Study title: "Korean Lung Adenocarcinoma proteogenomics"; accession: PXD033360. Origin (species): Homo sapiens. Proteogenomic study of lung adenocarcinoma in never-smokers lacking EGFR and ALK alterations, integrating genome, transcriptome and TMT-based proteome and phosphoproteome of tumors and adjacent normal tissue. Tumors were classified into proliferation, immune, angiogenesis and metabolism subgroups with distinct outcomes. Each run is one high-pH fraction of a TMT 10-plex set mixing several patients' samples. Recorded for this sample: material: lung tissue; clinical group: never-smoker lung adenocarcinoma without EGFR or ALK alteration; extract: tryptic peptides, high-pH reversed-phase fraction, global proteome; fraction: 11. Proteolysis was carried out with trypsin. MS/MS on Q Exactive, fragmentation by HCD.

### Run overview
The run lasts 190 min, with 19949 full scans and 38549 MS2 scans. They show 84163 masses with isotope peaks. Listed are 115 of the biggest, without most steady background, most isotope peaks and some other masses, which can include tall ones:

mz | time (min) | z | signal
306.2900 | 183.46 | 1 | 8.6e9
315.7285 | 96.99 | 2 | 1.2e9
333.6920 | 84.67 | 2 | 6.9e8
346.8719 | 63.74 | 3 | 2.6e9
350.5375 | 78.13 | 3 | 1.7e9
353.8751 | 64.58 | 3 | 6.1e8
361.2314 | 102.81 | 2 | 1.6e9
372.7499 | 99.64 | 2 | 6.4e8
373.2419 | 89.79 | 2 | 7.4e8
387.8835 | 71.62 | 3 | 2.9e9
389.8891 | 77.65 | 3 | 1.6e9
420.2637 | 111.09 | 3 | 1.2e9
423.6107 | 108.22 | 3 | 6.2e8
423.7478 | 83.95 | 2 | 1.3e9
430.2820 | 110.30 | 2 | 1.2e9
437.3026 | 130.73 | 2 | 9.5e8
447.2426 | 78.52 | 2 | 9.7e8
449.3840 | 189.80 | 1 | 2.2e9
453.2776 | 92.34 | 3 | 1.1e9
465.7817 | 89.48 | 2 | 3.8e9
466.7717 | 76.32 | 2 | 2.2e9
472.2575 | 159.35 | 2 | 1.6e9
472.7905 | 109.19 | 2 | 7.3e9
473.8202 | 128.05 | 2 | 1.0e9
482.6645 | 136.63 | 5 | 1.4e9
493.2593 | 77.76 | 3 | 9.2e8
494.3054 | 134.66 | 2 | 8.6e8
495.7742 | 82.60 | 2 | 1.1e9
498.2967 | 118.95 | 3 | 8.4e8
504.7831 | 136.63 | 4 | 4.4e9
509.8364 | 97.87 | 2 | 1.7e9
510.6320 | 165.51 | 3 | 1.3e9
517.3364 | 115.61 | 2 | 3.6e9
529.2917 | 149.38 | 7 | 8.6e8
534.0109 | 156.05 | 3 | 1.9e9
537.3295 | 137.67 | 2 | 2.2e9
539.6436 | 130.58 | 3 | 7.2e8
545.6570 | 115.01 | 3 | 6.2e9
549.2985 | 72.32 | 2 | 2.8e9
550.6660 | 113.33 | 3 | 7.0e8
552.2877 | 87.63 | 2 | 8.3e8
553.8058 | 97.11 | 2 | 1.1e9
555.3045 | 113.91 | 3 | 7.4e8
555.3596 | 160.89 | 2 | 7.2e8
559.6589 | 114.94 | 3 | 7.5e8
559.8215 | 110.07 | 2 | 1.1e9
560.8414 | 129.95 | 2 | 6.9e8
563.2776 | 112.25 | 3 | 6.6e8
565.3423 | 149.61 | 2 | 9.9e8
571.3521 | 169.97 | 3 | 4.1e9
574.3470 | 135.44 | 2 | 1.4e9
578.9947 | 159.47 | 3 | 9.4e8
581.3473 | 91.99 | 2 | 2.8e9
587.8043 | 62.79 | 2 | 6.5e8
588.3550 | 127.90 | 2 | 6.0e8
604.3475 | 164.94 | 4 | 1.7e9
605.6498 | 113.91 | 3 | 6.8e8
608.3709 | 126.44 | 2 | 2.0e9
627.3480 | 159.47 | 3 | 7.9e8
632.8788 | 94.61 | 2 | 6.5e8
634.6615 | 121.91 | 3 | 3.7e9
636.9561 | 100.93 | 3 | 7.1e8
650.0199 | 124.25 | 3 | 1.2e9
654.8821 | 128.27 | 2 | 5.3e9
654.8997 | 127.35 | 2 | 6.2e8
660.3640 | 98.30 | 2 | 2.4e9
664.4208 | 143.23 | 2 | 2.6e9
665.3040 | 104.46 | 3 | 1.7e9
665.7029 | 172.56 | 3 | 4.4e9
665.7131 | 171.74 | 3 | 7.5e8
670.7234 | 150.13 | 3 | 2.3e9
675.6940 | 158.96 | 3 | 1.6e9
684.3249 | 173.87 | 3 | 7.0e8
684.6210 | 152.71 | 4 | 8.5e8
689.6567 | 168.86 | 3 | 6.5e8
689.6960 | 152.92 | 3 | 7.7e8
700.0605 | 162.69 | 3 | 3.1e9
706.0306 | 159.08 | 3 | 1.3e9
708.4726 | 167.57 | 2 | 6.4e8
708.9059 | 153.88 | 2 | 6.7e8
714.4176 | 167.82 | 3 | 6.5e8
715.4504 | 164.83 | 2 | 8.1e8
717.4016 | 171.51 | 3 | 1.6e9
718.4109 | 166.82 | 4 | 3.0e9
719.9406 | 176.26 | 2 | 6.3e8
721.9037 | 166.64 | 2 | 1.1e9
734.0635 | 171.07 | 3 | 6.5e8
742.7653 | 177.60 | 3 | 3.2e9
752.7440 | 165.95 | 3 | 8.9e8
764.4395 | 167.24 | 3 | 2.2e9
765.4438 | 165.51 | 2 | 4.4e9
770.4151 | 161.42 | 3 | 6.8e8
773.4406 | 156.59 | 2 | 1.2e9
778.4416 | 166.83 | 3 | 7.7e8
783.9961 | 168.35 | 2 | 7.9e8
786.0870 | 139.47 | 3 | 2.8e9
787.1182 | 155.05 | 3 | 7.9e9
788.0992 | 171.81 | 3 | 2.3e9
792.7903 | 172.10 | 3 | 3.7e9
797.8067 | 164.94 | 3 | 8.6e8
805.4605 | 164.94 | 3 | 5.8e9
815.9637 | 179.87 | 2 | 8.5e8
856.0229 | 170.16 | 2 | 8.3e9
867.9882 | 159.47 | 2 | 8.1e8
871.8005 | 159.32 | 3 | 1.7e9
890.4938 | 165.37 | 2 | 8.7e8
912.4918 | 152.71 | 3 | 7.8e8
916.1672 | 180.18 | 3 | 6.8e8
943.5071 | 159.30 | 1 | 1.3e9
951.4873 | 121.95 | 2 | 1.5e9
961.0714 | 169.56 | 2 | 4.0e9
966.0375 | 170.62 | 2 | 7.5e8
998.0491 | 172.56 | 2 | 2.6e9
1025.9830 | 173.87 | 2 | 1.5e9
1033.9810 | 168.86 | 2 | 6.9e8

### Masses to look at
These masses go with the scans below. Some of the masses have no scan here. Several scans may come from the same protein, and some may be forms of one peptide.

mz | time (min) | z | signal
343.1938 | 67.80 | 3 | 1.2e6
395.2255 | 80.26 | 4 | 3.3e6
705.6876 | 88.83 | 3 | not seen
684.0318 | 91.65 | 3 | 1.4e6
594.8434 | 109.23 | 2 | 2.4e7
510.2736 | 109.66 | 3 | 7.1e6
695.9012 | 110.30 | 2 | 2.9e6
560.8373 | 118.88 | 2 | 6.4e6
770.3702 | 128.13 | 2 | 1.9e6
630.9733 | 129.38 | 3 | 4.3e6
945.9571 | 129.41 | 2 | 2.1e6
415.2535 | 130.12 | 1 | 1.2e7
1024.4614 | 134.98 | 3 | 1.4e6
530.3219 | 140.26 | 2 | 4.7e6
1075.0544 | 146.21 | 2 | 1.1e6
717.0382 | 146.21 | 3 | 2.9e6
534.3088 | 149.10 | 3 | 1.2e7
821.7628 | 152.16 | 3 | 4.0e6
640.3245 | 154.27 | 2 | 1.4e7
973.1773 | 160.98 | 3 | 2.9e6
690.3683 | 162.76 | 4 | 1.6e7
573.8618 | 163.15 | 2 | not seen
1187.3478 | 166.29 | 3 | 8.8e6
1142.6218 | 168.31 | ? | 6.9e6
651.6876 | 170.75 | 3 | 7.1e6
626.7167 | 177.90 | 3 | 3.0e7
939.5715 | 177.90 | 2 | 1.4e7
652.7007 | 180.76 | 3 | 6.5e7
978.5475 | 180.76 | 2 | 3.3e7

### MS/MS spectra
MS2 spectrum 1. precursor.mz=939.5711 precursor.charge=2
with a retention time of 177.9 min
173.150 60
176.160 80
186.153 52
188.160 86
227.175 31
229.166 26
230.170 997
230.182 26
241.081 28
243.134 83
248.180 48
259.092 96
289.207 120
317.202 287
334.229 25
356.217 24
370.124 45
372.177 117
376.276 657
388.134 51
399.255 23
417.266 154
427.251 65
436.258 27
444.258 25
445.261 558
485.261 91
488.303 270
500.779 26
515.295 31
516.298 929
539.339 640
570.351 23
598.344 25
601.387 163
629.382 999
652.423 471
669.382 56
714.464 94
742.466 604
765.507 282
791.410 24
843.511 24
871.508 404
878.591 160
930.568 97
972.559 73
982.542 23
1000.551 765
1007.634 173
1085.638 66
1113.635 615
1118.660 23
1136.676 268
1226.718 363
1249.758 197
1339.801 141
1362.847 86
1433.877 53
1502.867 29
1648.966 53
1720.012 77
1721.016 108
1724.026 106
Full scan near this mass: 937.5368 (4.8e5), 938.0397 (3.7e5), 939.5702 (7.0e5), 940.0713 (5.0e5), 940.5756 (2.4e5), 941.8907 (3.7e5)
Peak identities: 376.276 -> y1+; 539.339 -> y2+; 652.423 -> y3+; 765.507 -> y4+; 878.591 -> y5+; 1007.634 -> y6+; 1136.676 -> y7+; 1249.758 -> y8+; 1362.847 -> y9+; 1433.877 -> y10+; 317.202 -> b1+; 445.261 -> b2+; 516.298 -> b3+; 629.382 -> b4+; 742.466 -> b5+; 871.508 -> b6+; 1000.551 -> b7+; 1113.635 -> b8+; 1226.718 -> b9+; 1339.801 -> b10+; 1502.867 -> b11+; 1118.660 -> y7-H2O+; 427.251 -> b2-H2O+; 982.542 -> b7-H2O+; 289.207 -> a1+; 417.266 -> a2+; 488.303 -> a3+; 601.387 -> a4+; 843.511 -> a6+; 972.559 -> a7+; 1085.638 -> a8+; 930.568 -> precursor-H2O++; 227.175 -> internal LI; 241.081 -> internal EE-H2O; 243.134 -> internal IE; 259.092 -> internal EE; 356.217 -> internal LIE; 372.177 -> internal IEE; 485.261 -> internal LIEE; 230.170 -> tag ion
Peptide: [+229.1629]-SQALIEELLLYK[+229.1629]
Assignment confidence: 0.99
Protein: Regulation of nuclear pre-mRNA domain-containing protein 2 (RPRD2, Q5VT52)

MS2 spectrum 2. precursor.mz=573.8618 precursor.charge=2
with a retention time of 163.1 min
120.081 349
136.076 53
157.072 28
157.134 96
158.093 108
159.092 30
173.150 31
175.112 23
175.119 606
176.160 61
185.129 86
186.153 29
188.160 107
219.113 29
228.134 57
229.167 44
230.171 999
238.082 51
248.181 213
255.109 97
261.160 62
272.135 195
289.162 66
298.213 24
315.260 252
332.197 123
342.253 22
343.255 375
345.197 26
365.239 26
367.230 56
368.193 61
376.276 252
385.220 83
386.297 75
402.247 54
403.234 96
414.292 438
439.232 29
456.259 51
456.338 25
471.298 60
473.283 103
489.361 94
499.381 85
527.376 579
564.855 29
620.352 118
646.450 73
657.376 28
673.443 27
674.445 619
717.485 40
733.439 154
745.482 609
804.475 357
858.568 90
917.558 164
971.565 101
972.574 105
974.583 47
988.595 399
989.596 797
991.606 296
Peak identities: 175.119 -> y1+; 289.162 -> y2+; 402.247 -> y3+; 473.283 -> y4+; 620.352 -> y5+; 733.439 -> y6+; 804.475 -> y7+; 343.255 -> b1+; 414.292 -> b2+; 527.376 -> b3+; 674.445 -> b4+; 745.482 -> b5+; 858.568 -> b6+; 158.093 -> y1-NH3+; 272.135 -> y2-NH3+; 385.220 -> y3-NH3+; 456.259 -> y4-NH3+; 315.260 -> a1+; 386.297 -> a2+; 499.381 -> a3+; 646.450 -> a4+; 717.485 -> a5+; 564.855 -> precursor-H2O++; 157.134 -> internal AL-CO; 185.129 -> internal AL; 219.113 -> internal FA; 228.134 -> internal LN; 261.160 -> internal LF; 332.197 -> internal ALF; 403.234 -> internal ALFA; 120.081 -> immonium F; 230.171 -> tag ion
Peptide: [+229.1629]-LALFALNR
Assignment confidence: 0.99
Protein: Xaa-Pro dipeptidase (PEPD, P12955)

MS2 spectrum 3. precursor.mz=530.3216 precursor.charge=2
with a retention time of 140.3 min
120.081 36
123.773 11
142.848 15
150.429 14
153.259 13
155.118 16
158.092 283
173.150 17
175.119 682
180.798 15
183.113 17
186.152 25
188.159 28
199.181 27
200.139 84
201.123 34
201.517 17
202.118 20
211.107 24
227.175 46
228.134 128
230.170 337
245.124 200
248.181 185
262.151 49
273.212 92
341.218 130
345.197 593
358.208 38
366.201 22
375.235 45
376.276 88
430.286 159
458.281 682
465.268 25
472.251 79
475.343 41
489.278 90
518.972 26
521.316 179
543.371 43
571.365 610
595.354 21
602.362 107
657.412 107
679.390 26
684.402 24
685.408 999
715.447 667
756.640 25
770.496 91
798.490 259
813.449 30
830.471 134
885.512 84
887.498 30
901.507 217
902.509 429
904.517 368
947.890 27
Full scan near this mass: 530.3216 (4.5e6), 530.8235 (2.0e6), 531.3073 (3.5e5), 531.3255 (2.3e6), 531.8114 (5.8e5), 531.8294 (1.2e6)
Peak identities: 175.119 -> y1+; 262.151 -> y2+; 375.235 -> y3+; 489.278 -> y4+; 602.362 -> y5+; 715.447 -> y6+; 345.197 -> b1+; 458.281 -> b2+; 571.365 -> b3+; 685.408 -> b4+; 798.490 -> b5+; 158.092 -> y1-NH3+; 245.124 -> y2-NH3+; 358.208 -> y3-NH3+; 472.251 -> y4-NH3+; 430.286 -> a2+; 543.371 -> a3+; 657.412 -> a4+; 770.496 -> a5+; 521.316 -> precursor-H2O++; 183.113 -> internal LS-H2O; 199.181 -> internal LL-CO; 200.139 -> internal LN-CO; 201.123 -> internal LS; 227.175 -> internal LL; 228.134 -> internal LN; 341.218 -> internal LLN; 230.170 -> tag ion
Peptide: [+229.1629]-DLLNLSR
Assignment confidence: 0.99
Protein: Proline-serine-threonine phosphatase-interacting protein 2 (PSTPIP2, Q9H939)

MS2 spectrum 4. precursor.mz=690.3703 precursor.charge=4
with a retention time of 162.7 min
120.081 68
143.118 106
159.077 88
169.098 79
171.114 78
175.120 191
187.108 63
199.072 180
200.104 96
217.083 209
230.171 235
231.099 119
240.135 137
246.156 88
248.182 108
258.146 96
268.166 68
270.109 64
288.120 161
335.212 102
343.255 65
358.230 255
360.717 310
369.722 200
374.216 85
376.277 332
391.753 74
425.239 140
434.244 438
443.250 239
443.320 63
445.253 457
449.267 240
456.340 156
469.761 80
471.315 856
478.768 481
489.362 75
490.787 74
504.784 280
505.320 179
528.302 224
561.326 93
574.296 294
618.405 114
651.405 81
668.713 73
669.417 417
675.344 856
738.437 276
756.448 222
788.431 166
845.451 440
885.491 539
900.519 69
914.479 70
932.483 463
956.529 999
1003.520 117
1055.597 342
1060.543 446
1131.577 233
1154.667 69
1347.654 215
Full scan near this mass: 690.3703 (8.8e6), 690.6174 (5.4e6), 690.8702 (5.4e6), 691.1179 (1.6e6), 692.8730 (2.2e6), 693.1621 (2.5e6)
Peak identities: 175.120 -> y1+; 246.156 -> y2+; 374.216 -> y3+; 445.253 -> y4+; 574.296 -> y5+; 675.344 -> y6+; 788.431 -> y7+; 845.451 -> y8+; 932.483 -> y9+; 1003.520 -> y10+; 1060.543 -> y11+; 1131.577 -> y12+; 1347.654 -> y14+; 358.230 -> b1+; 471.315 -> b2+; 669.417 -> b4+; 756.448 -> b5+; 885.491 -> b6+; 956.529 -> b7+; 1055.597 -> b8+; 1154.667 -> b9+; 914.479 -> y9-H2O+; 651.405 -> b4-H2O+; 738.437 -> b5-H2O+; 443.320 -> a2+; 143.118 -> internal AV-CO; 159.077 -> internal SA; 169.098 -> internal VS-H2O; 171.114 -> internal AV; 187.108 -> internal VS; 199.072 -> internal SE-H2O; 200.104 -> internal AQ; 217.083 -> internal SE; 231.099 -> internal TE; 240.135 -> internal VSA-H2O; 258.146 -> internal VSA; 270.109 -> internal SEA-H2O; 288.120 -> internal SEA; 230.171 -> tag ion
Peptide: [+229.1629]-QLPTSEAVVSAVSEAGASGITEAQAR
Assignment confidence: 0.90
Protein: SUN domain-containing protein 1 (SUN1, O94901)

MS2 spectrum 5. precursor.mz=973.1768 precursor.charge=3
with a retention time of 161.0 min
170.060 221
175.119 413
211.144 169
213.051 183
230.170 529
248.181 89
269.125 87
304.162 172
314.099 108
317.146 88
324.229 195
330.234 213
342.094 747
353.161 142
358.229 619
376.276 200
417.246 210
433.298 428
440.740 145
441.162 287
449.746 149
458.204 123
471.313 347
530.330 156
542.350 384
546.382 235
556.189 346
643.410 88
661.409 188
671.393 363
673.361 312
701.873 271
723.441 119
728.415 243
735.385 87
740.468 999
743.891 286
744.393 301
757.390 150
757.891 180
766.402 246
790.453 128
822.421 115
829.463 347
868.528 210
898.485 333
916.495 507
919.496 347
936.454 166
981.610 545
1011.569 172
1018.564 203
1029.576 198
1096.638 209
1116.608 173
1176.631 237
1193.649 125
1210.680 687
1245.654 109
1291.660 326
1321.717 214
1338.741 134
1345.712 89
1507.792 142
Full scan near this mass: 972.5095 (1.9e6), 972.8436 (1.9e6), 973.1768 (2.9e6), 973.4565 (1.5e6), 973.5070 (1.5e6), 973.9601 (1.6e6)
Peak identities: 175.119 -> y1+; 304.162 -> y2+; 417.246 -> y3+; 530.330 -> y4+; 643.410 -> y5+; 740.468 -> y6+; 868.528 -> y7+; 981.610 -> y8+; 1096.638 -> y9+; 1210.680 -> y10+; 1338.741 -> y11+; 358.229 -> b1+; 471.313 -> b2+; 542.350 -> b3+; 671.393 -> b4+; 728.415 -> b5+; 829.463 -> b6+; 916.495 -> b7+; 1029.576 -> b8+; 1116.608 -> b9+; 1245.654 -> b10+; 723.441 -> y6-NH3+; 1193.649 -> y10-NH3+; 1321.717 -> y11-NH3+; 1507.792 -> y12-NH3+; 898.485 -> b7-H2O+; 1011.569 -> b8-H2O+; 330.234 -> a1+; 211.144 -> internal PL; 324.229 -> internal PLL; 230.170 -> tag ion
Peptide: [+229.1629]-QIAEGTSISEM[+15.9949]WQNDLQPLLIER picked at isotope +1
Assignment confidence: 0.85
Protein: Glutaminyl-peptide cyclotransferase (QPCT, Q16769)

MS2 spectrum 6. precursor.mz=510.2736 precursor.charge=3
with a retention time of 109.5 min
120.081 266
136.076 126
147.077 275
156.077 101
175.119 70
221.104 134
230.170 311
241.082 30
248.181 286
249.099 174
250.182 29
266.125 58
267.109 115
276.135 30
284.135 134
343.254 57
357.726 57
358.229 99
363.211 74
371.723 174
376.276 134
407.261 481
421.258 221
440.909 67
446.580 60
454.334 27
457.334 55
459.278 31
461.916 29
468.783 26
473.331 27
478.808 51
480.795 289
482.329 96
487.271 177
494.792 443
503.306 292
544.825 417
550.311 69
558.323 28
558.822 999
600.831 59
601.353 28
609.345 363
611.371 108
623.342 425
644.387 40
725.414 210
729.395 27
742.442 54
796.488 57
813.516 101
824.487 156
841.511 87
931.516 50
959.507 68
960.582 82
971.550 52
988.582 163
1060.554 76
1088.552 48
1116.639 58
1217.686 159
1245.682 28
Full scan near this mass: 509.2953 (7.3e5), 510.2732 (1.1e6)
Peak identities: 147.077 -> y1+; 284.135 -> y2+; 343.254 -> b1+; 250.182 -> b2++; 742.442 -> b4+; 371.723 -> b4++; 841.511 -> b5+; 421.258 -> b5++; 988.582 -> b6+; 494.792 -> b6++; 1116.639 -> b7+; 558.822 -> b7++; 1245.682 -> b8+; 623.342 -> b8++; 266.125 -> y2-H2O+; 267.109 -> y2-NH3+; 482.329 -> b2-NH3+; 611.371 -> b3-NH3+; 725.414 -> b4-NH3+; 363.211 -> b4-NH3++; 824.487 -> b5-NH3+; 971.550 -> b6-NH3+; 550.311 -> b7-NH3++; 813.516 -> a5+; 960.582 -> a6+; 1217.686 -> a8+; 276.135 -> internal FQ; 120.081 -> immonium F; 230.170 -> tag ion
Peptide: [+229.1629]-LRENVFQEHQ
Assignment confidence: 0.99
Protein: Src substrate cortactin (CTTN, Q14247)

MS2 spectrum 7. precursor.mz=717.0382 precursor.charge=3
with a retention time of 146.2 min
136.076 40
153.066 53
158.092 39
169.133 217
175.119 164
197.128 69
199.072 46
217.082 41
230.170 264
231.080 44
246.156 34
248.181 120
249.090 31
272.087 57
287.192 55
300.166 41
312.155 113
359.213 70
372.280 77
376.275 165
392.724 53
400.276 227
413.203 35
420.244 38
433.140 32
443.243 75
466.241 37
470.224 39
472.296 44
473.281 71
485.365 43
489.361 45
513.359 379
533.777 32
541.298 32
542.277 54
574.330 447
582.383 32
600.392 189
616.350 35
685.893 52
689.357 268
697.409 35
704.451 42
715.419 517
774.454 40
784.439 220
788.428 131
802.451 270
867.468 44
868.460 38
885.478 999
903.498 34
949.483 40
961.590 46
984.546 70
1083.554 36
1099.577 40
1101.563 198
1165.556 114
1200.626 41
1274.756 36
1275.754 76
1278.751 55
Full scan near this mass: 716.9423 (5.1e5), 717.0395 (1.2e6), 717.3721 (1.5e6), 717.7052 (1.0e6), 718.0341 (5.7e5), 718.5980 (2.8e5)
Peak identities: 175.119 -> y1+; 246.156 -> y2+; 473.281 -> y5+; 574.330 -> y6+; 689.357 -> y7+; 788.428 -> y8+; 885.478 -> y9+; 443.243 -> y9++; 984.546 -> y10+; 1099.577 -> y11+; 1200.626 -> y12+; 287.192 -> b1+; 400.276 -> b2+; 513.359 -> b3+; 600.392 -> b4+; 715.419 -> b5+; 802.451 -> b6+; 949.483 -> b7+; 1165.556 -> b9+; 158.092 -> y1-NH3+; 300.166 -> y3-NH3+; 867.468 -> y9-H2O+; 868.460 -> y9-NH3+; 582.383 -> b4-H2O+; 697.409 -> b5-H2O+; 784.439 -> b6-H2O+; 1101.563 -> b9-CH4SO+; 372.280 -> a2+; 485.365 -> a3+; 774.454 -> a6+; 169.133 -> internal VP-CO; 197.128 -> internal VP; 199.072 -> internal TD-H2O; 217.082 -> internal TD; 231.080 -> internal M[+15.9949]T-H2O; 249.090 -> internal M[+15.9949]T; 312.155 -> internal DVP; 413.203 -> internal TDVP; 470.224 -> internal PVDTG; 230.170 -> tag ion
Peptide: [+229.1629]-GLLSDSM[+15.9949]TDVPVDTGVAAR
Assignment confidence: 0.99
Protein: Tumor protein D54 (TPD52L2, O43399)

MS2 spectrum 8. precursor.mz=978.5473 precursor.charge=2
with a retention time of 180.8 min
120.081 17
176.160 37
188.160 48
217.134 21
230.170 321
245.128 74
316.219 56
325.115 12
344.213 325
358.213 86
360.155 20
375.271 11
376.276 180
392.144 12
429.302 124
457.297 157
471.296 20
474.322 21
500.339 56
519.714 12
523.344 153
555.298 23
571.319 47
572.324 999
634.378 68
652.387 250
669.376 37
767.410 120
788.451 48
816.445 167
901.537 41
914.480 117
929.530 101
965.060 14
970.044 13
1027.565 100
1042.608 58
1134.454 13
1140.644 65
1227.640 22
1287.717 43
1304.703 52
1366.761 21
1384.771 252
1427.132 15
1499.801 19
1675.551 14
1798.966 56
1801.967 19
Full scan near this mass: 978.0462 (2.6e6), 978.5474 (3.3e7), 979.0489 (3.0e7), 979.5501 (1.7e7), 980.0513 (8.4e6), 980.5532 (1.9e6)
Peak identities: 376.276 -> y1+; 523.344 -> y2+; 652.387 -> y3+; 767.410 -> y4+; 914.480 -> y5+; 1027.565 -> y6+; 1140.644 -> y7+; 1287.717 -> y8+; 1384.771 -> y9+; 1499.801 -> y10+; 344.213 -> b1+; 457.297 -> b2+; 572.324 -> b3+; 669.376 -> b4+; 816.445 -> b5+; 929.530 -> b6+; 1042.608 -> b7+; 1304.703 -> b9+; 634.378 -> y3-H2O+; 1366.761 -> y9-H2O+; 555.298 -> b3-NH3+; 316.219 -> a1+; 429.302 -> a2+; 788.451 -> a5+; 901.537 -> a6+; 217.134 -> internal PF-CO; 245.128 -> internal PF; 358.213 -> internal PFL; 360.155 -> internal DPF; 392.144 -> internal FDE; 471.296 -> internal PFLL; 120.081 -> immonium F; 230.170 -> tag ion
Peptide: [+229.1629]-NLDPFLLFDEFK[+229.1629]
Assignment confidence: 0.99
Protein: Pirin (PIR, O00625)

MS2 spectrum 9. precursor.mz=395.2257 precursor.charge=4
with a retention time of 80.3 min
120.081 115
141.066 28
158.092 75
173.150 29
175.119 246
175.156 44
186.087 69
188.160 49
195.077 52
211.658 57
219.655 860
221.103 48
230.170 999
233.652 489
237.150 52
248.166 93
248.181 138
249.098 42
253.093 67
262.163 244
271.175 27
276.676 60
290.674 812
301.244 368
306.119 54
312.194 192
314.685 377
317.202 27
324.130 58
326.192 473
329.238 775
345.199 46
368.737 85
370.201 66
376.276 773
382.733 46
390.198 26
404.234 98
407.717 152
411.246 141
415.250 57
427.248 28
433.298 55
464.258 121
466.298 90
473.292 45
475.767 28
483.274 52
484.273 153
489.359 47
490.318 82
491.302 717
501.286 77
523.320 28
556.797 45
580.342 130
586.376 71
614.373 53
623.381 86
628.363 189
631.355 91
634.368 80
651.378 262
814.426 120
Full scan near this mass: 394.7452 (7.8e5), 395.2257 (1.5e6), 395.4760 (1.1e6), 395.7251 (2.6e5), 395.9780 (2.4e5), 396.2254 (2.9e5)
Peak identities: 376.276 -> y1+; 491.302 -> y2+; 628.363 -> y3+; 314.685 -> y3++; 814.426 -> y5+; 407.717 -> y5++; 464.258 -> y6++; 556.797 -> y9++; 329.238 -> b1+; 466.298 -> b2+; 233.652 -> b2++; 523.320 -> b3+; 262.163 -> b3++; 580.342 -> b4+; 290.674 -> b4++; 651.378 -> b5+; 326.192 -> b5++; 382.733 -> b6++; 411.246 -> b7++; 475.767 -> b8++; 473.292 -> y2-H2O+; 237.150 -> y2-H2O++; 370.201 -> y4-H2O++; 301.244 -> a1+; 623.381 -> a5+; 186.087 -> internal GGA; 253.093 -> internal HD; 306.119 -> internal GEH-H2O; 324.130 -> internal GEH; 230.170 -> tag ion
Peptide: [+229.1629]-VHGGALGEHDK[+229.1629]
Assignment confidence: 0.99
Protein: SH3KBP1-binding protein 1 (SHKBP1, Q8TBC3)

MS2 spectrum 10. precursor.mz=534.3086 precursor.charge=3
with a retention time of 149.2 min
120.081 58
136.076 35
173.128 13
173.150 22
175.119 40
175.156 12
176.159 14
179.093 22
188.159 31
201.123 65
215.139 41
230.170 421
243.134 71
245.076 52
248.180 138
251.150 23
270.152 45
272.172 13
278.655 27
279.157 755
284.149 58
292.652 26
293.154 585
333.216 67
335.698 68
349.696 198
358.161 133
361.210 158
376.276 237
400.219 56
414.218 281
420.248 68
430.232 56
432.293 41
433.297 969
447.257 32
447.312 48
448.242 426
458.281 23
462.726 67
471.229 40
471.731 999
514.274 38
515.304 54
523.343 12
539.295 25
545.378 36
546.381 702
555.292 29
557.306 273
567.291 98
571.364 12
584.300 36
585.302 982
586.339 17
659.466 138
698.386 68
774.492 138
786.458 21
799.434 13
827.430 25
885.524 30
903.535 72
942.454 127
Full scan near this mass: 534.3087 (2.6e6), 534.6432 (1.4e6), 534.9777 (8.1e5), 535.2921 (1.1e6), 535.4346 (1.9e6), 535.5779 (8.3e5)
Peak identities: 376.276 -> y1+; 433.297 -> y2+; 546.381 -> y3+; 659.466 -> y4+; 774.492 -> y5+; 903.535 -> y6+; 361.210 -> b1+; 448.242 -> b2+; 585.302 -> b3+; 293.154 -> b3++; 698.386 -> b4+; 349.696 -> b4++; 827.430 -> b5+; 414.218 -> b5++; 942.454 -> b6+; 471.731 -> b6++; 885.524 -> y6-H2O+; 430.232 -> b2-H2O+; 567.291 -> b3-H2O+; 284.149 -> b3-H2O++; 462.726 -> b6-H2O++; 333.216 -> a1+; 420.248 -> a2+; 557.306 -> a3+; 799.434 -> a5+; 215.139 -> internal LE-CO; 243.134 -> internal LE; 245.076 -> internal ED; 251.150 -> internal HL; 358.161 -> internal LED; 230.170 -> tag ion
Peptide: [+229.1629]-MSHLEDILGK[+229.1629]
Assignment confidence: 0.99
Protein: SUN domain-containing protein 1 (SUN1, O94901)

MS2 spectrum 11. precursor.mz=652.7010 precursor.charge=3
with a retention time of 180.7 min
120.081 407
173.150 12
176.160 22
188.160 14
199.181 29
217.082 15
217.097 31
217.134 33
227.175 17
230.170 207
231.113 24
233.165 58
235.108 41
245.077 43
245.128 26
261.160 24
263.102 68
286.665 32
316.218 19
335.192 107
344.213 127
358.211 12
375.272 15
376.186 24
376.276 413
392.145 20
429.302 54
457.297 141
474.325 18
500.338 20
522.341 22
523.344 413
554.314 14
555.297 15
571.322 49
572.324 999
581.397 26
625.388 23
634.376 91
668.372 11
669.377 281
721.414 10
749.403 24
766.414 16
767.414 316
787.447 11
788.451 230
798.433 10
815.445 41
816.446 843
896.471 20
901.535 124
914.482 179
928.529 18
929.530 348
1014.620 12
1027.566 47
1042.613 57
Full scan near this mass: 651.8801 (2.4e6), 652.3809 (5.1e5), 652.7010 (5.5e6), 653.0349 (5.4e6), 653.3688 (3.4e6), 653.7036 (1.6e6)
The same neutral mass as scan 8, at another charge and at about the same time. Shared peaks include scan 8's b5+, b6+, b7+, y1+, y2+, y4+, y5+ and y6+.
Peak identities: 376.276 -> y1+; 523.344 -> y2+; 767.414 -> y4+; 914.482 -> y5+; 1027.566 -> y6+; 344.213 -> b1+; 457.297 -> b2+; 572.324 -> b3+; 669.377 -> b4+; 816.446 -> b5+; 929.530 -> b6+; 1042.613 -> b7+; 634.376 -> y3-H2O+; 749.403 -> y4-H2O+; 896.471 -> y5-H2O+; 554.314 -> b3-H2O+; 555.297 -> b3-NH3+; 798.433 -> b5-H2O+; 316.218 -> a1+; 429.302 -> a2+; 788.451 -> a5+; 901.535 -> a6+; 1014.620 -> a7+; 199.181 -> internal LL-CO; 217.082 -> internal DE-CO; 217.134 -> internal PF-CO; 227.175 -> internal LL; 233.165 -> internal FL-CO; 235.108 -> internal FD-CO; 245.077 -> internal DE; 245.128 -> internal PF; 261.160 -> internal FL; 263.102 -> internal FD; 358.211 -> internal PFL; 376.186 -> internal LFD; 392.145 -> internal FDE; 120.081 -> immonium F; 230.170 -> tag ion
Peptide: [+229.1629]-NLDPFLLFDEFK[+229.1629]
Assignment confidence: 0.99
Protein: Pirin (PIR, O00625)

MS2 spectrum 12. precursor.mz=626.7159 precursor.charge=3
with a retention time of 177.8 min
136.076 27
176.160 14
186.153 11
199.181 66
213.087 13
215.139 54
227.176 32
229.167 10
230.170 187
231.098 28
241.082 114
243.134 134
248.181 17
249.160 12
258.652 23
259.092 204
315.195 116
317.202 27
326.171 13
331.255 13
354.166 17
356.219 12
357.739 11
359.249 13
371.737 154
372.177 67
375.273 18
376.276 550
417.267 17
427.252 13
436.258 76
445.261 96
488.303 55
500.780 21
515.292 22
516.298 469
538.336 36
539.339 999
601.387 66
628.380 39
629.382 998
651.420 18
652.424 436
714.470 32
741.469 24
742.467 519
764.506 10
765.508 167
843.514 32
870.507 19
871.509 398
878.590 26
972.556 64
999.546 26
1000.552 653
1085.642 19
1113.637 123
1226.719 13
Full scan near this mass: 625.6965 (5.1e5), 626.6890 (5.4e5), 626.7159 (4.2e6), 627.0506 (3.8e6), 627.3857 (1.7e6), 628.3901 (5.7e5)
Same neutral mass as scan 1, at another charge and at about the same time. Recurring here: that scan's b7+, b8+, b9+, y1+, y2+, y3+, y4+ and y5+.
Peak identities: 376.276 -> y1+; 539.339 -> y2+; 652.424 -> y3+; 765.508 -> y4+; 878.590 -> y5+; 317.202 -> b1+; 445.261 -> b2+; 516.298 -> b3+; 629.382 -> b4+; 742.467 -> b5+; 871.509 -> b6+; 1000.552 -> b7+; 1113.637 -> b8+; 1226.719 -> b9+; 359.249 -> y1-NH3+; 427.252 -> b2-H2O+; 417.267 -> a2+; 488.303 -> a3+; 601.387 -> a4+; 714.470 -> a5+; 843.514 -> a6+; 972.556 -> a7+; 1085.642 -> a8+; 199.181 -> internal LI-CO; 215.139 -> internal IE-CO; 227.176 -> internal LI; 231.098 -> internal EE-CO; 241.082 -> internal EE-H2O; 243.134 -> internal IE; 259.092 -> internal EE; 354.166 -> internal IEE-H2O; 356.219 -> internal LIE; 372.177 -> internal IEE; 136.076 -> immonium Y; 230.170 -> tag ion
Peptide: [+229.1629]-SQALIEELLLYK[+229.1629]
Assignment confidence: 0.99
Protein: Regulation of nuclear pre-mRNA domain-containing protein 2 (RPRD2, Q5VT52)

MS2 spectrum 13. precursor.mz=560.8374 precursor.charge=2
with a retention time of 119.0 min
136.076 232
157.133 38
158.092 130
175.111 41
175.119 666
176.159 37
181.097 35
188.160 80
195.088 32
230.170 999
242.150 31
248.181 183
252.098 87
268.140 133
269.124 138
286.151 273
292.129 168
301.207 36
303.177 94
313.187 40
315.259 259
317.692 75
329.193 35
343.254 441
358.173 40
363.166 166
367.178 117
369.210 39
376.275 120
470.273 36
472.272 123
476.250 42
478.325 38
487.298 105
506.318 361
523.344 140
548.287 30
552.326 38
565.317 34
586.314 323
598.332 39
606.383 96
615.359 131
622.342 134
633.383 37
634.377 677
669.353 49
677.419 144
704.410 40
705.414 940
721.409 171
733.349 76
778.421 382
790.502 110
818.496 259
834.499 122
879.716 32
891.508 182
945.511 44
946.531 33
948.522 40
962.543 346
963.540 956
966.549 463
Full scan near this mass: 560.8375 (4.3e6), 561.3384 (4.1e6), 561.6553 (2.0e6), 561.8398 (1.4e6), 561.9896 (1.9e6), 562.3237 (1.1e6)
Peak identities: 175.119 -> y1+; 303.177 -> y2+; 487.298 -> y4+; 615.359 -> y5+; 778.421 -> y6+; 343.254 -> b1+; 506.318 -> b2+; 634.377 -> b3+; 705.414 -> b4+; 818.496 -> b5+; 158.092 -> y1-NH3+; 286.151 -> y2-NH3+; 470.273 -> y4-NH3+; 598.332 -> y5-NH3+; 315.259 -> a1+; 478.325 -> a2+; 606.383 -> a3+; 677.419 -> a4+; 790.502 -> a5+; 552.326 -> precursor-NH3++; 242.150 -> internal IQ; 292.129 -> internal YQ; 313.187 -> internal QAI; 363.166 -> internal YQA; 476.250 -> internal YQAI; 136.076 -> immonium Y; 230.170 -> tag ion
Peptide: [+229.1629]-LYQAIQR
Assignment confidence: 0.99
Protein: Conserved oligomeric Golgi complex subunit 4 (COG4, Q9H9E3)

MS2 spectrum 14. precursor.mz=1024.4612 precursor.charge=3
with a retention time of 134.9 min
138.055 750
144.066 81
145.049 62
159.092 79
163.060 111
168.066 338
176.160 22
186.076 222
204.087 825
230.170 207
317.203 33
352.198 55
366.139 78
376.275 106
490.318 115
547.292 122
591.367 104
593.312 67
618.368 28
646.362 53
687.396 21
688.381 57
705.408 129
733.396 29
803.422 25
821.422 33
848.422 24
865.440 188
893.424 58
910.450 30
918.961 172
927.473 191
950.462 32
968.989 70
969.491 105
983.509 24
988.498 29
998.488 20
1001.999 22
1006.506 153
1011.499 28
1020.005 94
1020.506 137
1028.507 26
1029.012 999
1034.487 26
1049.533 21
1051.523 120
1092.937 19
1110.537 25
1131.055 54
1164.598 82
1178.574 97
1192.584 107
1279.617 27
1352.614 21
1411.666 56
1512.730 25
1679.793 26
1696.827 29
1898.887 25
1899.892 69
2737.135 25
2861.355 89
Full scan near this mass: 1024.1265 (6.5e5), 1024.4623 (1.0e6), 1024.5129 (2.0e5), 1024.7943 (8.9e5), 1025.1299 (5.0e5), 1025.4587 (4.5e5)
Peak identities: 376.275 -> y1+; 490.318 -> y2+; 591.367 -> y3+; 705.408 -> y4+; 865.440 -> y5+; 1051.523 -> y6+; 1164.598 -> y7+; 1411.666 -> y9+; 803.422 -> b5+; 687.396 -> y4-H2O+; 688.381 -> y4-NH3+; 848.422 -> y5-NH3+; 1034.487 -> y6-NH3+; 138.055 -> HexNAc fragment; 144.066 -> HexNAc fragment; 168.066 -> HexNAc-2H2O; 186.076 -> HexNAc-H2O; 204.087 -> HexNAc; 366.139 -> HexHexNAc; 927.473 -> Y0++; 1029.012 -> Y1++; 159.092 -> immonium W; 230.170 -> tag ion
Peptide: [+229.1629]-N[+1216.4229]VSC[+57.0215]LWC[+57.0215]NTNK[+229.1629] picked at isotope +1
Assignment confidence: 0.90
Protein: Pituitary tumor-transforming gene 1 protein-interacting protein (PTTG1IP, P53801)

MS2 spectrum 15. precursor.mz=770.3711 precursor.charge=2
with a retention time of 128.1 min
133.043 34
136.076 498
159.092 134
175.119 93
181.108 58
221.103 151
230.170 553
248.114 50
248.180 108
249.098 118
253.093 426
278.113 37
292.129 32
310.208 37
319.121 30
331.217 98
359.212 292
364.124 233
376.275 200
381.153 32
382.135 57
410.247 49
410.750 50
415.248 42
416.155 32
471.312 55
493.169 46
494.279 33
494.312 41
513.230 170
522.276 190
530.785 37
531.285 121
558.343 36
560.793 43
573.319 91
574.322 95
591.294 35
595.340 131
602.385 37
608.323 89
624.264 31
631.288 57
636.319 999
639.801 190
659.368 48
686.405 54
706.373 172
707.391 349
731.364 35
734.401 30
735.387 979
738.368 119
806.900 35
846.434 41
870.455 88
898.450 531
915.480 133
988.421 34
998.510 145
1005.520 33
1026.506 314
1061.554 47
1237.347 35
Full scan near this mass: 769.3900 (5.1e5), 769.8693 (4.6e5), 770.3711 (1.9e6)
Peak identities: no assignments
Peptide: no confident match

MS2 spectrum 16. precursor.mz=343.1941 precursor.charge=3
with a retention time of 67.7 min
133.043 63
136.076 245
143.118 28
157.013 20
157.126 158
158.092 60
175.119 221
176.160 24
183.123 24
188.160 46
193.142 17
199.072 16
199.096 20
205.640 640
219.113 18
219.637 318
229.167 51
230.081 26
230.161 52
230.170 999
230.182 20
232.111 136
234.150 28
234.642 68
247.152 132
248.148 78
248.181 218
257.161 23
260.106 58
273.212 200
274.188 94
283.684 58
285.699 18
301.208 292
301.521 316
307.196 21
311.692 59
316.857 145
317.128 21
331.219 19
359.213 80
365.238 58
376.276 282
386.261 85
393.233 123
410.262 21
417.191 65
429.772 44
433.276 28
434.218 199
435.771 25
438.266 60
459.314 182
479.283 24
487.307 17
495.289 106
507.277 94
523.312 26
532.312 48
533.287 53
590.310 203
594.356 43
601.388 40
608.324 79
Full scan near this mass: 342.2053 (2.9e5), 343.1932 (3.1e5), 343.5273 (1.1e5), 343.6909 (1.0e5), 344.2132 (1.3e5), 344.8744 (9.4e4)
Peak identities: 175.119 -> y1+; 274.188 -> y2+; 434.218 -> y3+; 533.287 -> y4+; 590.310 -> y5+; 301.208 -> b1+; 438.266 -> b2+; 219.637 -> b2++; 495.289 -> b3+; 248.148 -> b3++; 594.356 -> b4+; 158.092 -> y1-NH3+; 257.161 -> y2-NH3+; 417.191 -> y3-NH3+; 273.212 -> a1+; 317.128 -> internal GVC[+57.0215]; 133.043 -> immonium C(cam); 230.170 -> tag ion
Peptide: [+229.1629]-AHGVC[+57.0215]VR
Assignment confidence: 0.99
Protein: DALR anticodon-binding domain-containing protein 3 (DALRD3, Q5D0E6)

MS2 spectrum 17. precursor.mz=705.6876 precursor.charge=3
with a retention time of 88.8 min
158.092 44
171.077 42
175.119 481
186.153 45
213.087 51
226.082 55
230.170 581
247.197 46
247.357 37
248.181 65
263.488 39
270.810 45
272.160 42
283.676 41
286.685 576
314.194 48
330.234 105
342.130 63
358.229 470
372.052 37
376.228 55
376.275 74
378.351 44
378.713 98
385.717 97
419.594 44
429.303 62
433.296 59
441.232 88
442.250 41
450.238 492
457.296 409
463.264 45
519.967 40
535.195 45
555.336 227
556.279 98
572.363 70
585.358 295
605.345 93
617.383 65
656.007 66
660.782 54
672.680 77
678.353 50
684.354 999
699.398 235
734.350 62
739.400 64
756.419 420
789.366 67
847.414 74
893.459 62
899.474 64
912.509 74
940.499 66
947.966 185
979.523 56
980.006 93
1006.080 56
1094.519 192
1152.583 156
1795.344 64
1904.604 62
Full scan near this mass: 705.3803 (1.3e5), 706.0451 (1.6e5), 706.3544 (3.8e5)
Peak identities: 175.119 -> y1+; 572.363 -> y4+; 286.685 -> y4++; 358.229 -> b1+; 457.296 -> b2+; 585.358 -> b3+; 699.398 -> b4+; 756.419 -> b5+; 940.499 -> b7+; 1152.583 -> b9+; 158.092 -> y1-NH3+; 314.194 -> y2-NH3+; 442.250 -> y3-NH3+; 555.336 -> y4-NH3+; 899.474 -> y7-CH4SO+; 739.400 -> b5-NH3+; 330.234 -> a1+; 429.303 -> a2+; 912.509 -> a7+; 684.354 -> precursor-CH4SO+++; 213.087 -> internal PD; 342.130 -> internal PDE; 230.170 -> tag ion
Peptide: [+229.1629]-QVQNGPSPDEM[+15.9949]DIQRR
Assignment confidence: 0.99
Protein: Ena/VASP-like protein (EVL, Q9UI08)

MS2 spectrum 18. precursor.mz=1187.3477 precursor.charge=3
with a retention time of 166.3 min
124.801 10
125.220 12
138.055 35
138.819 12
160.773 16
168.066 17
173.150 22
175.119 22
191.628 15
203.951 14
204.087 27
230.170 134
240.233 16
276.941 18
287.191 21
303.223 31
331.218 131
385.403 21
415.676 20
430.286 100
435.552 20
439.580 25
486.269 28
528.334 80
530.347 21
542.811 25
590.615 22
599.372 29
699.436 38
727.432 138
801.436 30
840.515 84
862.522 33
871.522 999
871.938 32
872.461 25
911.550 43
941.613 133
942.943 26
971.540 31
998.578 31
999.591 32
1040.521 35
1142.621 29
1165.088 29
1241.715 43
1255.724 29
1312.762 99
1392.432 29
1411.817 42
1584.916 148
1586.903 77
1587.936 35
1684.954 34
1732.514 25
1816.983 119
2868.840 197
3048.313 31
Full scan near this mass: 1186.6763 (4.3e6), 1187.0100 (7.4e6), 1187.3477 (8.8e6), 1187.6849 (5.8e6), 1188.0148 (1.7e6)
Peak identities: no assignments
Peptide: not identified

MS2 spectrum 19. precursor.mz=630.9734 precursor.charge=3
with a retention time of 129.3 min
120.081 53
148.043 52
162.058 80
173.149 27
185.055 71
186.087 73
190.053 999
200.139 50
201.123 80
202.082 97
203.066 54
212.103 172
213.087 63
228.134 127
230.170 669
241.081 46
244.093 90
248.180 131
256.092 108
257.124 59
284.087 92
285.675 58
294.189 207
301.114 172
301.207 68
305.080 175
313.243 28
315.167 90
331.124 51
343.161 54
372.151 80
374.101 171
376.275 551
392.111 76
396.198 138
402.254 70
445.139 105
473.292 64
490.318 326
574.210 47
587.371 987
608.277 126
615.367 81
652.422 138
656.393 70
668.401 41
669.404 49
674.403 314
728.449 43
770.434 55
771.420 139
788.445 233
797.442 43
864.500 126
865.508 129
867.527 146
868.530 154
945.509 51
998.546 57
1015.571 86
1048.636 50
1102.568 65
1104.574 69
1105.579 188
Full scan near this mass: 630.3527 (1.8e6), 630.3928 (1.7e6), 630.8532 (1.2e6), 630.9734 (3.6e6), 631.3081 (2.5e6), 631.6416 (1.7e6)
Peak identities: 376.275 -> y1+; 490.318 -> y2+; 587.371 -> y3+; 294.189 -> y3++; 674.403 -> y4+; 788.445 -> y5+; 1015.571 -> y7+; 190.053 -> b1+; 305.080 -> b2+; 392.111 -> b3+; 473.292 -> y2-NH3+; 285.675 -> y3-NH3++; 656.393 -> y4-H2O+; 770.434 -> y5-H2O+; 771.420 -> y5-NH3+; 998.546 -> y7-NH3+; 241.081 -> b2-CH4SO+; 374.101 -> b3-H2O+; 445.139 -> b4-H2O+; 162.058 -> a1+; 185.055 -> internal DS-H2O; 186.087 -> internal GQ; 200.139 -> internal IN-CO; 202.082 -> internal NS; 203.066 -> internal DS; 212.103 -> internal PN; 228.134 -> internal IN; 244.093 -> internal QD; 257.124 -> internal AGQ; 301.114 -> internal GQD; 315.167 -> internal LNS; 331.124 -> internal DSAG; 343.161 -> internal DIN; 372.151 -> internal AGQD; 230.170 -> tag ion
Peptide: [+42.0106]-M[+15.9949]DSAGQDINLNSPNK[+229.1629]
Assignment confidence: 0.99
Protein: Tumor protein D54 (TPD52L2, O43399)

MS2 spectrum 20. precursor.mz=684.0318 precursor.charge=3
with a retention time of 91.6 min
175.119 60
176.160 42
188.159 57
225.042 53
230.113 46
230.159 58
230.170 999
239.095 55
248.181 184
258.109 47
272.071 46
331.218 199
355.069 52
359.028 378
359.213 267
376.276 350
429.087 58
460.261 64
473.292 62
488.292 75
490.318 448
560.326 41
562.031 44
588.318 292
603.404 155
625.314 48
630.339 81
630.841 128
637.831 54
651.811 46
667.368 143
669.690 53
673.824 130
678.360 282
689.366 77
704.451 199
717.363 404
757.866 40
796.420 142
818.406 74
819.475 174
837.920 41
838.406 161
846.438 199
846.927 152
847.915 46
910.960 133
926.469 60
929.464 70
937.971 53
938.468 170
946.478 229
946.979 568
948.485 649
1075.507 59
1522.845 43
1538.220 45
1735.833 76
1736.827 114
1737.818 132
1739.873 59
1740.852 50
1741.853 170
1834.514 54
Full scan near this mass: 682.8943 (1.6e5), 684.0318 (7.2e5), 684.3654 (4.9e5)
Peak identities: 376.276 -> y1+; 490.318 -> y2+; 603.404 -> y3+; 704.451 -> y4+; 819.475 -> y5+; 488.292 -> y6++; 667.368 -> y9++; 846.438 -> y12++; 359.213 -> b1+; 460.261 -> b2+; 588.318 -> b3+; 717.363 -> b4+; 818.406 -> b5+; 946.478 -> b6+; 1075.507 -> b7+; 673.824 -> b9++; 837.920 -> b12++; 473.292 -> y2-NH3+; 331.218 -> a1+; 560.326 -> a3+; 689.366 -> a4+; 678.360 -> precursor-NH3+++; 230.113 -> internal TQ; 258.109 -> internal QE; 230.170 -> tag ion
Peptide: [+229.1629]-ETQETQERDTLNK[+229.1629]
Assignment confidence: 0.99
Protein: Translation initiation factor IF-3, mitochondrial (MTIF3, Q9H2K0)

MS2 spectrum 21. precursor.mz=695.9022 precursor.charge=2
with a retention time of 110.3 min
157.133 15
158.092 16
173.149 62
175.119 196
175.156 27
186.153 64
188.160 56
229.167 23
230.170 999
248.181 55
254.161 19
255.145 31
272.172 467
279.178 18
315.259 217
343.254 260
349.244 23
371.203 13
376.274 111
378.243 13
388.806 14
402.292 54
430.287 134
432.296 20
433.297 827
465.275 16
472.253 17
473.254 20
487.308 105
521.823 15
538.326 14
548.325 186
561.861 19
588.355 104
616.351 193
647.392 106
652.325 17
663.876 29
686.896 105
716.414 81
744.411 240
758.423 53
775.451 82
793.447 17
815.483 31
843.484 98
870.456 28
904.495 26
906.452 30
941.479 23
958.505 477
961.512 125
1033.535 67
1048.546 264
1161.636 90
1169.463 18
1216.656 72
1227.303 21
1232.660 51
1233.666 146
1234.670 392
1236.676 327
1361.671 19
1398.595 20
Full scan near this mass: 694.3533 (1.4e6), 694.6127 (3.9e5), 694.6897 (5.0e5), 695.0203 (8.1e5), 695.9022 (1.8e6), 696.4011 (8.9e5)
Peak identities: 376.274 -> y1+; 433.297 -> y2+; 548.325 -> y3+; 647.392 -> y4+; 775.451 -> y5+; 904.495 -> y6+; 961.512 -> y7+; 1048.546 -> y8+; 343.254 -> b1+; 430.287 -> b2+; 487.308 -> b3+; 616.351 -> b4+; 744.411 -> b5+; 843.484 -> b6+; 958.505 -> b7+; 758.423 -> y5-NH3+; 472.253 -> y7-H2O++; 941.479 -> b7-NH3+; 315.259 -> a1+; 402.292 -> a2+; 588.355 -> a4+; 716.414 -> a5+; 815.483 -> a6+; 686.896 -> precursor-H2O++; 230.170 -> tag ion
Peptide: [+229.1629]-LSGEQVDGK[+229.1629]
Assignment confidence: 0.99
Protein: Frizzled-6 (FZD6, O60353)

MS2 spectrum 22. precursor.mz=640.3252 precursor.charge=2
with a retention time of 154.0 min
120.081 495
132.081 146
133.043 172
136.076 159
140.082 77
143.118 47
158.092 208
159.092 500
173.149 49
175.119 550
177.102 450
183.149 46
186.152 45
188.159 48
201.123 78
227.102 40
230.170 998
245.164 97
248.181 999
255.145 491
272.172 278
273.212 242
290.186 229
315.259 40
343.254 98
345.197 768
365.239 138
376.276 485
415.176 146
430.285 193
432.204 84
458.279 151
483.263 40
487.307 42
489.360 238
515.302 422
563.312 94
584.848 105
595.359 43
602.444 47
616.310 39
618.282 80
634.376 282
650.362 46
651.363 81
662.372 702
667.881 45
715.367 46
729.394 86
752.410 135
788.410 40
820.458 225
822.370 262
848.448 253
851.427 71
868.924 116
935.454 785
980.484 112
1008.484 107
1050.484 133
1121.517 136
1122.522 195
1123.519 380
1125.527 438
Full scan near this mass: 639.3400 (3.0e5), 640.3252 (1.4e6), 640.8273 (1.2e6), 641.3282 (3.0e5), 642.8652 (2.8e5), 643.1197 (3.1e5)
Peak identities: 175.119 -> y1+; 272.172 -> y2+; 432.204 -> y3+; 618.282 -> y4+; 822.370 -> y6+; 935.454 -> y7+; 345.197 -> b1+; 458.279 -> b2+; 515.302 -> b3+; 662.372 -> b4+; 848.448 -> b5+; 1008.484 -> b6+; 158.092 -> y1-NH3+; 255.145 -> y2-NH3+; 415.176 -> y3-NH3+; 430.285 -> a2+; 487.307 -> a3+; 634.376 -> a4+; 820.458 -> a5+; 980.484 -> a6+; 120.081 -> immonium F; 133.043 -> immonium C(cam); 159.092 -> immonium W; 230.170 -> tag ion
Peptide: [+229.1629]-DIGFWC[+57.0215]PR
Assignment confidence: 0.99
Protein: Frizzled-6 (FZD6, O60353)

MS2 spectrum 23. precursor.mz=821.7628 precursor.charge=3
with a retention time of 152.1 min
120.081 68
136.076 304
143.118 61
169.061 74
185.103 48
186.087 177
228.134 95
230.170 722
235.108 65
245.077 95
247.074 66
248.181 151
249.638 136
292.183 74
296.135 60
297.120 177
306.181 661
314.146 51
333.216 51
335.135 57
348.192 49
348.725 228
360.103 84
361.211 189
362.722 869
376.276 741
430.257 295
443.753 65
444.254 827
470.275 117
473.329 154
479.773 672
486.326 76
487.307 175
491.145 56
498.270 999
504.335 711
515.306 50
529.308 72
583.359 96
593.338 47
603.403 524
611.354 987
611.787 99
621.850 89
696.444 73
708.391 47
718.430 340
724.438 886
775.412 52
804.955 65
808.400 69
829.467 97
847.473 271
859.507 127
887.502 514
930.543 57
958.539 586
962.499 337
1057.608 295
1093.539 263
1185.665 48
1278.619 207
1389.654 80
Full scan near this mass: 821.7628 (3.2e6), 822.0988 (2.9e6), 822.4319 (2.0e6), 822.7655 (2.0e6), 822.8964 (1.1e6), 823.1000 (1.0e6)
Peak identities: 376.276 -> y1+; 504.335 -> y2+; 603.403 -> y3+; 718.430 -> y4+; 847.473 -> y5+; 962.499 -> y6+; 1093.539 -> y7+; 1278.619 -> y9+; 361.211 -> b1+; 498.270 -> b2+; 249.638 -> b2++; 611.354 -> b3+; 306.181 -> b3++; 724.438 -> b4+; 362.722 -> b4++; 887.502 -> b5+; 444.254 -> b5++; 958.539 -> b6+; 479.773 -> b6++; 1057.608 -> b7+; 529.308 -> b7++; 1185.665 -> b8+; 593.338 -> b8++; 621.850 -> b9++; 486.326 -> y2-H2O+; 487.307 -> y2-NH3+; 829.467 -> y5-H2O+; 1389.654 -> y10-NH3+; 333.216 -> a1+; 470.275 -> a2+; 583.359 -> a3+; 696.444 -> a4+; 859.507 -> a5+; 930.543 -> a6+; 186.087 -> internal QG; 228.134 -> internal VQ; 235.108 -> internal YA; 245.077 -> internal DE; 247.074 -> internal MD; 314.146 -> internal QGQ; 348.192 -> internal LYA; 360.103 -> internal DED; 491.145 -> internal MDED; 136.076 -> immonium Y; 230.170 -> tag ion
Peptide: [+229.1629]-MHLLYAVQGQMDEDVQK[+229.1629]
Assignment confidence: 0.99
Protein: Ankycorbin (RAI14, Q9P0K7)

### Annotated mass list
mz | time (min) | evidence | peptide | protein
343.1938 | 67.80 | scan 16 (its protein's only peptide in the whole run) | [+229.1629]-AHGVC[+57.0215]VR | DALRD3 (rests on one peptide)
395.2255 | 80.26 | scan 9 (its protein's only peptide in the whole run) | [+229.1629]-VHGGALGEHDK[+229.1629] | SHKBP1 (rests on one peptide)
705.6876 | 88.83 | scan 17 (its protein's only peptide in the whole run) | [+229.1629]-QVQNGPSPDEM[+15.9949]DIQRR | EVL (rests on one peptide)
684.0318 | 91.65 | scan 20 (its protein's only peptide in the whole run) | [+229.1629]-ETQETQERDTLNK[+229.1629] | MTIF3 (rests on one peptide)
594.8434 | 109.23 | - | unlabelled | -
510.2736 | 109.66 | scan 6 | [+229.1629]-LRENVFQEHQ | CTTN
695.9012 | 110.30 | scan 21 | [+229.1629]-LSGEQVDGK[+229.1629] | FZD6
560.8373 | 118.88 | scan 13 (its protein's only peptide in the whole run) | [+229.1629]-LYQAIQR | COG4 (rests on one peptide)
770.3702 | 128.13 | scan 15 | unlabelled | -
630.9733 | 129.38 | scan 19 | [+42.0106]-M[+15.9949]DSAGQDINLNSPNK[+229.1629] | TPD52L2
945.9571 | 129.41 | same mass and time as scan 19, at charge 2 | [+42.0106]-M[+15.9949]DSAGQDINLNSPNK[+229.1629] | TPD52L2
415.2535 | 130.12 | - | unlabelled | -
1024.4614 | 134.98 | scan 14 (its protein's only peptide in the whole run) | [+229.1629]-N[+1216.4229]VSC[+57.0215]LWC[+57.0215]NTNK[+229.1629] picked at isotope +1 | PTTG1IP (rests on one peptide)
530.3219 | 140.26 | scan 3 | [+229.1629]-DLLNLSR | PSTPIP2
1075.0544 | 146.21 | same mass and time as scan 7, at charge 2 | [+229.1629]-GLLSDSM[+15.9949]TDVPVDTGVAAR | TPD52L2
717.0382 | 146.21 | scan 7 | [+229.1629]-GLLSDSM[+15.9949]TDVPVDTGVAAR | TPD52L2
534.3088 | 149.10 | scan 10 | [+229.1629]-MSHLEDILGK[+229.1629] | SUN1
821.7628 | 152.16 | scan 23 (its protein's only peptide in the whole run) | [+229.1629]-MHLLYAVQGQMDEDVQK[+229.1629] | RAI14 (rests on one peptide)
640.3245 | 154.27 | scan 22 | [+229.1629]-DIGFWC[+57.0215]PR | FZD6
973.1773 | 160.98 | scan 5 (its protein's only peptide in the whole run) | [+229.1629]-QIAEGTSISEM[+15.9949]WQNDLQPLLIER picked at isotope +1 | QPCT (rests on one peptide)
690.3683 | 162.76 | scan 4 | [+229.1629]-QLPTSEAVVSAVSEAGASGITEAQAR | SUN1
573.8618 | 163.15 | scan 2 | [+229.1629]-LALFALNR | PEPD
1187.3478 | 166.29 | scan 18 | unlabelled | -
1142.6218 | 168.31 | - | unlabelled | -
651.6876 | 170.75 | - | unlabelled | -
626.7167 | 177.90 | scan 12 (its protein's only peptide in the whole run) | [+229.1629]-SQALIEELLLYK[+229.1629] | RPRD2 (rests on one peptide)
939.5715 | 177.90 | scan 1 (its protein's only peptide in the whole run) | [+229.1629]-SQALIEELLLYK[+229.1629] | RPRD2 (rests on one peptide)
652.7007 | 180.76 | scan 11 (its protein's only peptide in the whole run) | [+229.1629]-NLDPFLLFDEFK[+229.1629] | PIR (rests on one peptide)
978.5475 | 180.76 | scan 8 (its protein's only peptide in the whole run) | [+229.1629]-NLDPFLLFDEFK[+229.1629] | PIR (rests on one peptide)

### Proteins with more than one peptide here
- Scans 4 and 10: 2 peptides of SUN domain-containing protein 1 (SUN1, O94901). These scans cover residues 435-444 and 571-596 of its 785 residues.
- Scans 7 and 19: 2 peptides of Tumor protein D54 (TPD52L2, O43399). These scans cover residues 1-34 of its 206 residues.
- Scans 21 and 22: 2 peptides of Frizzled-6 (FZD6, O60353). These scans cover residues 156-163 and 628-636 of its 706 residues.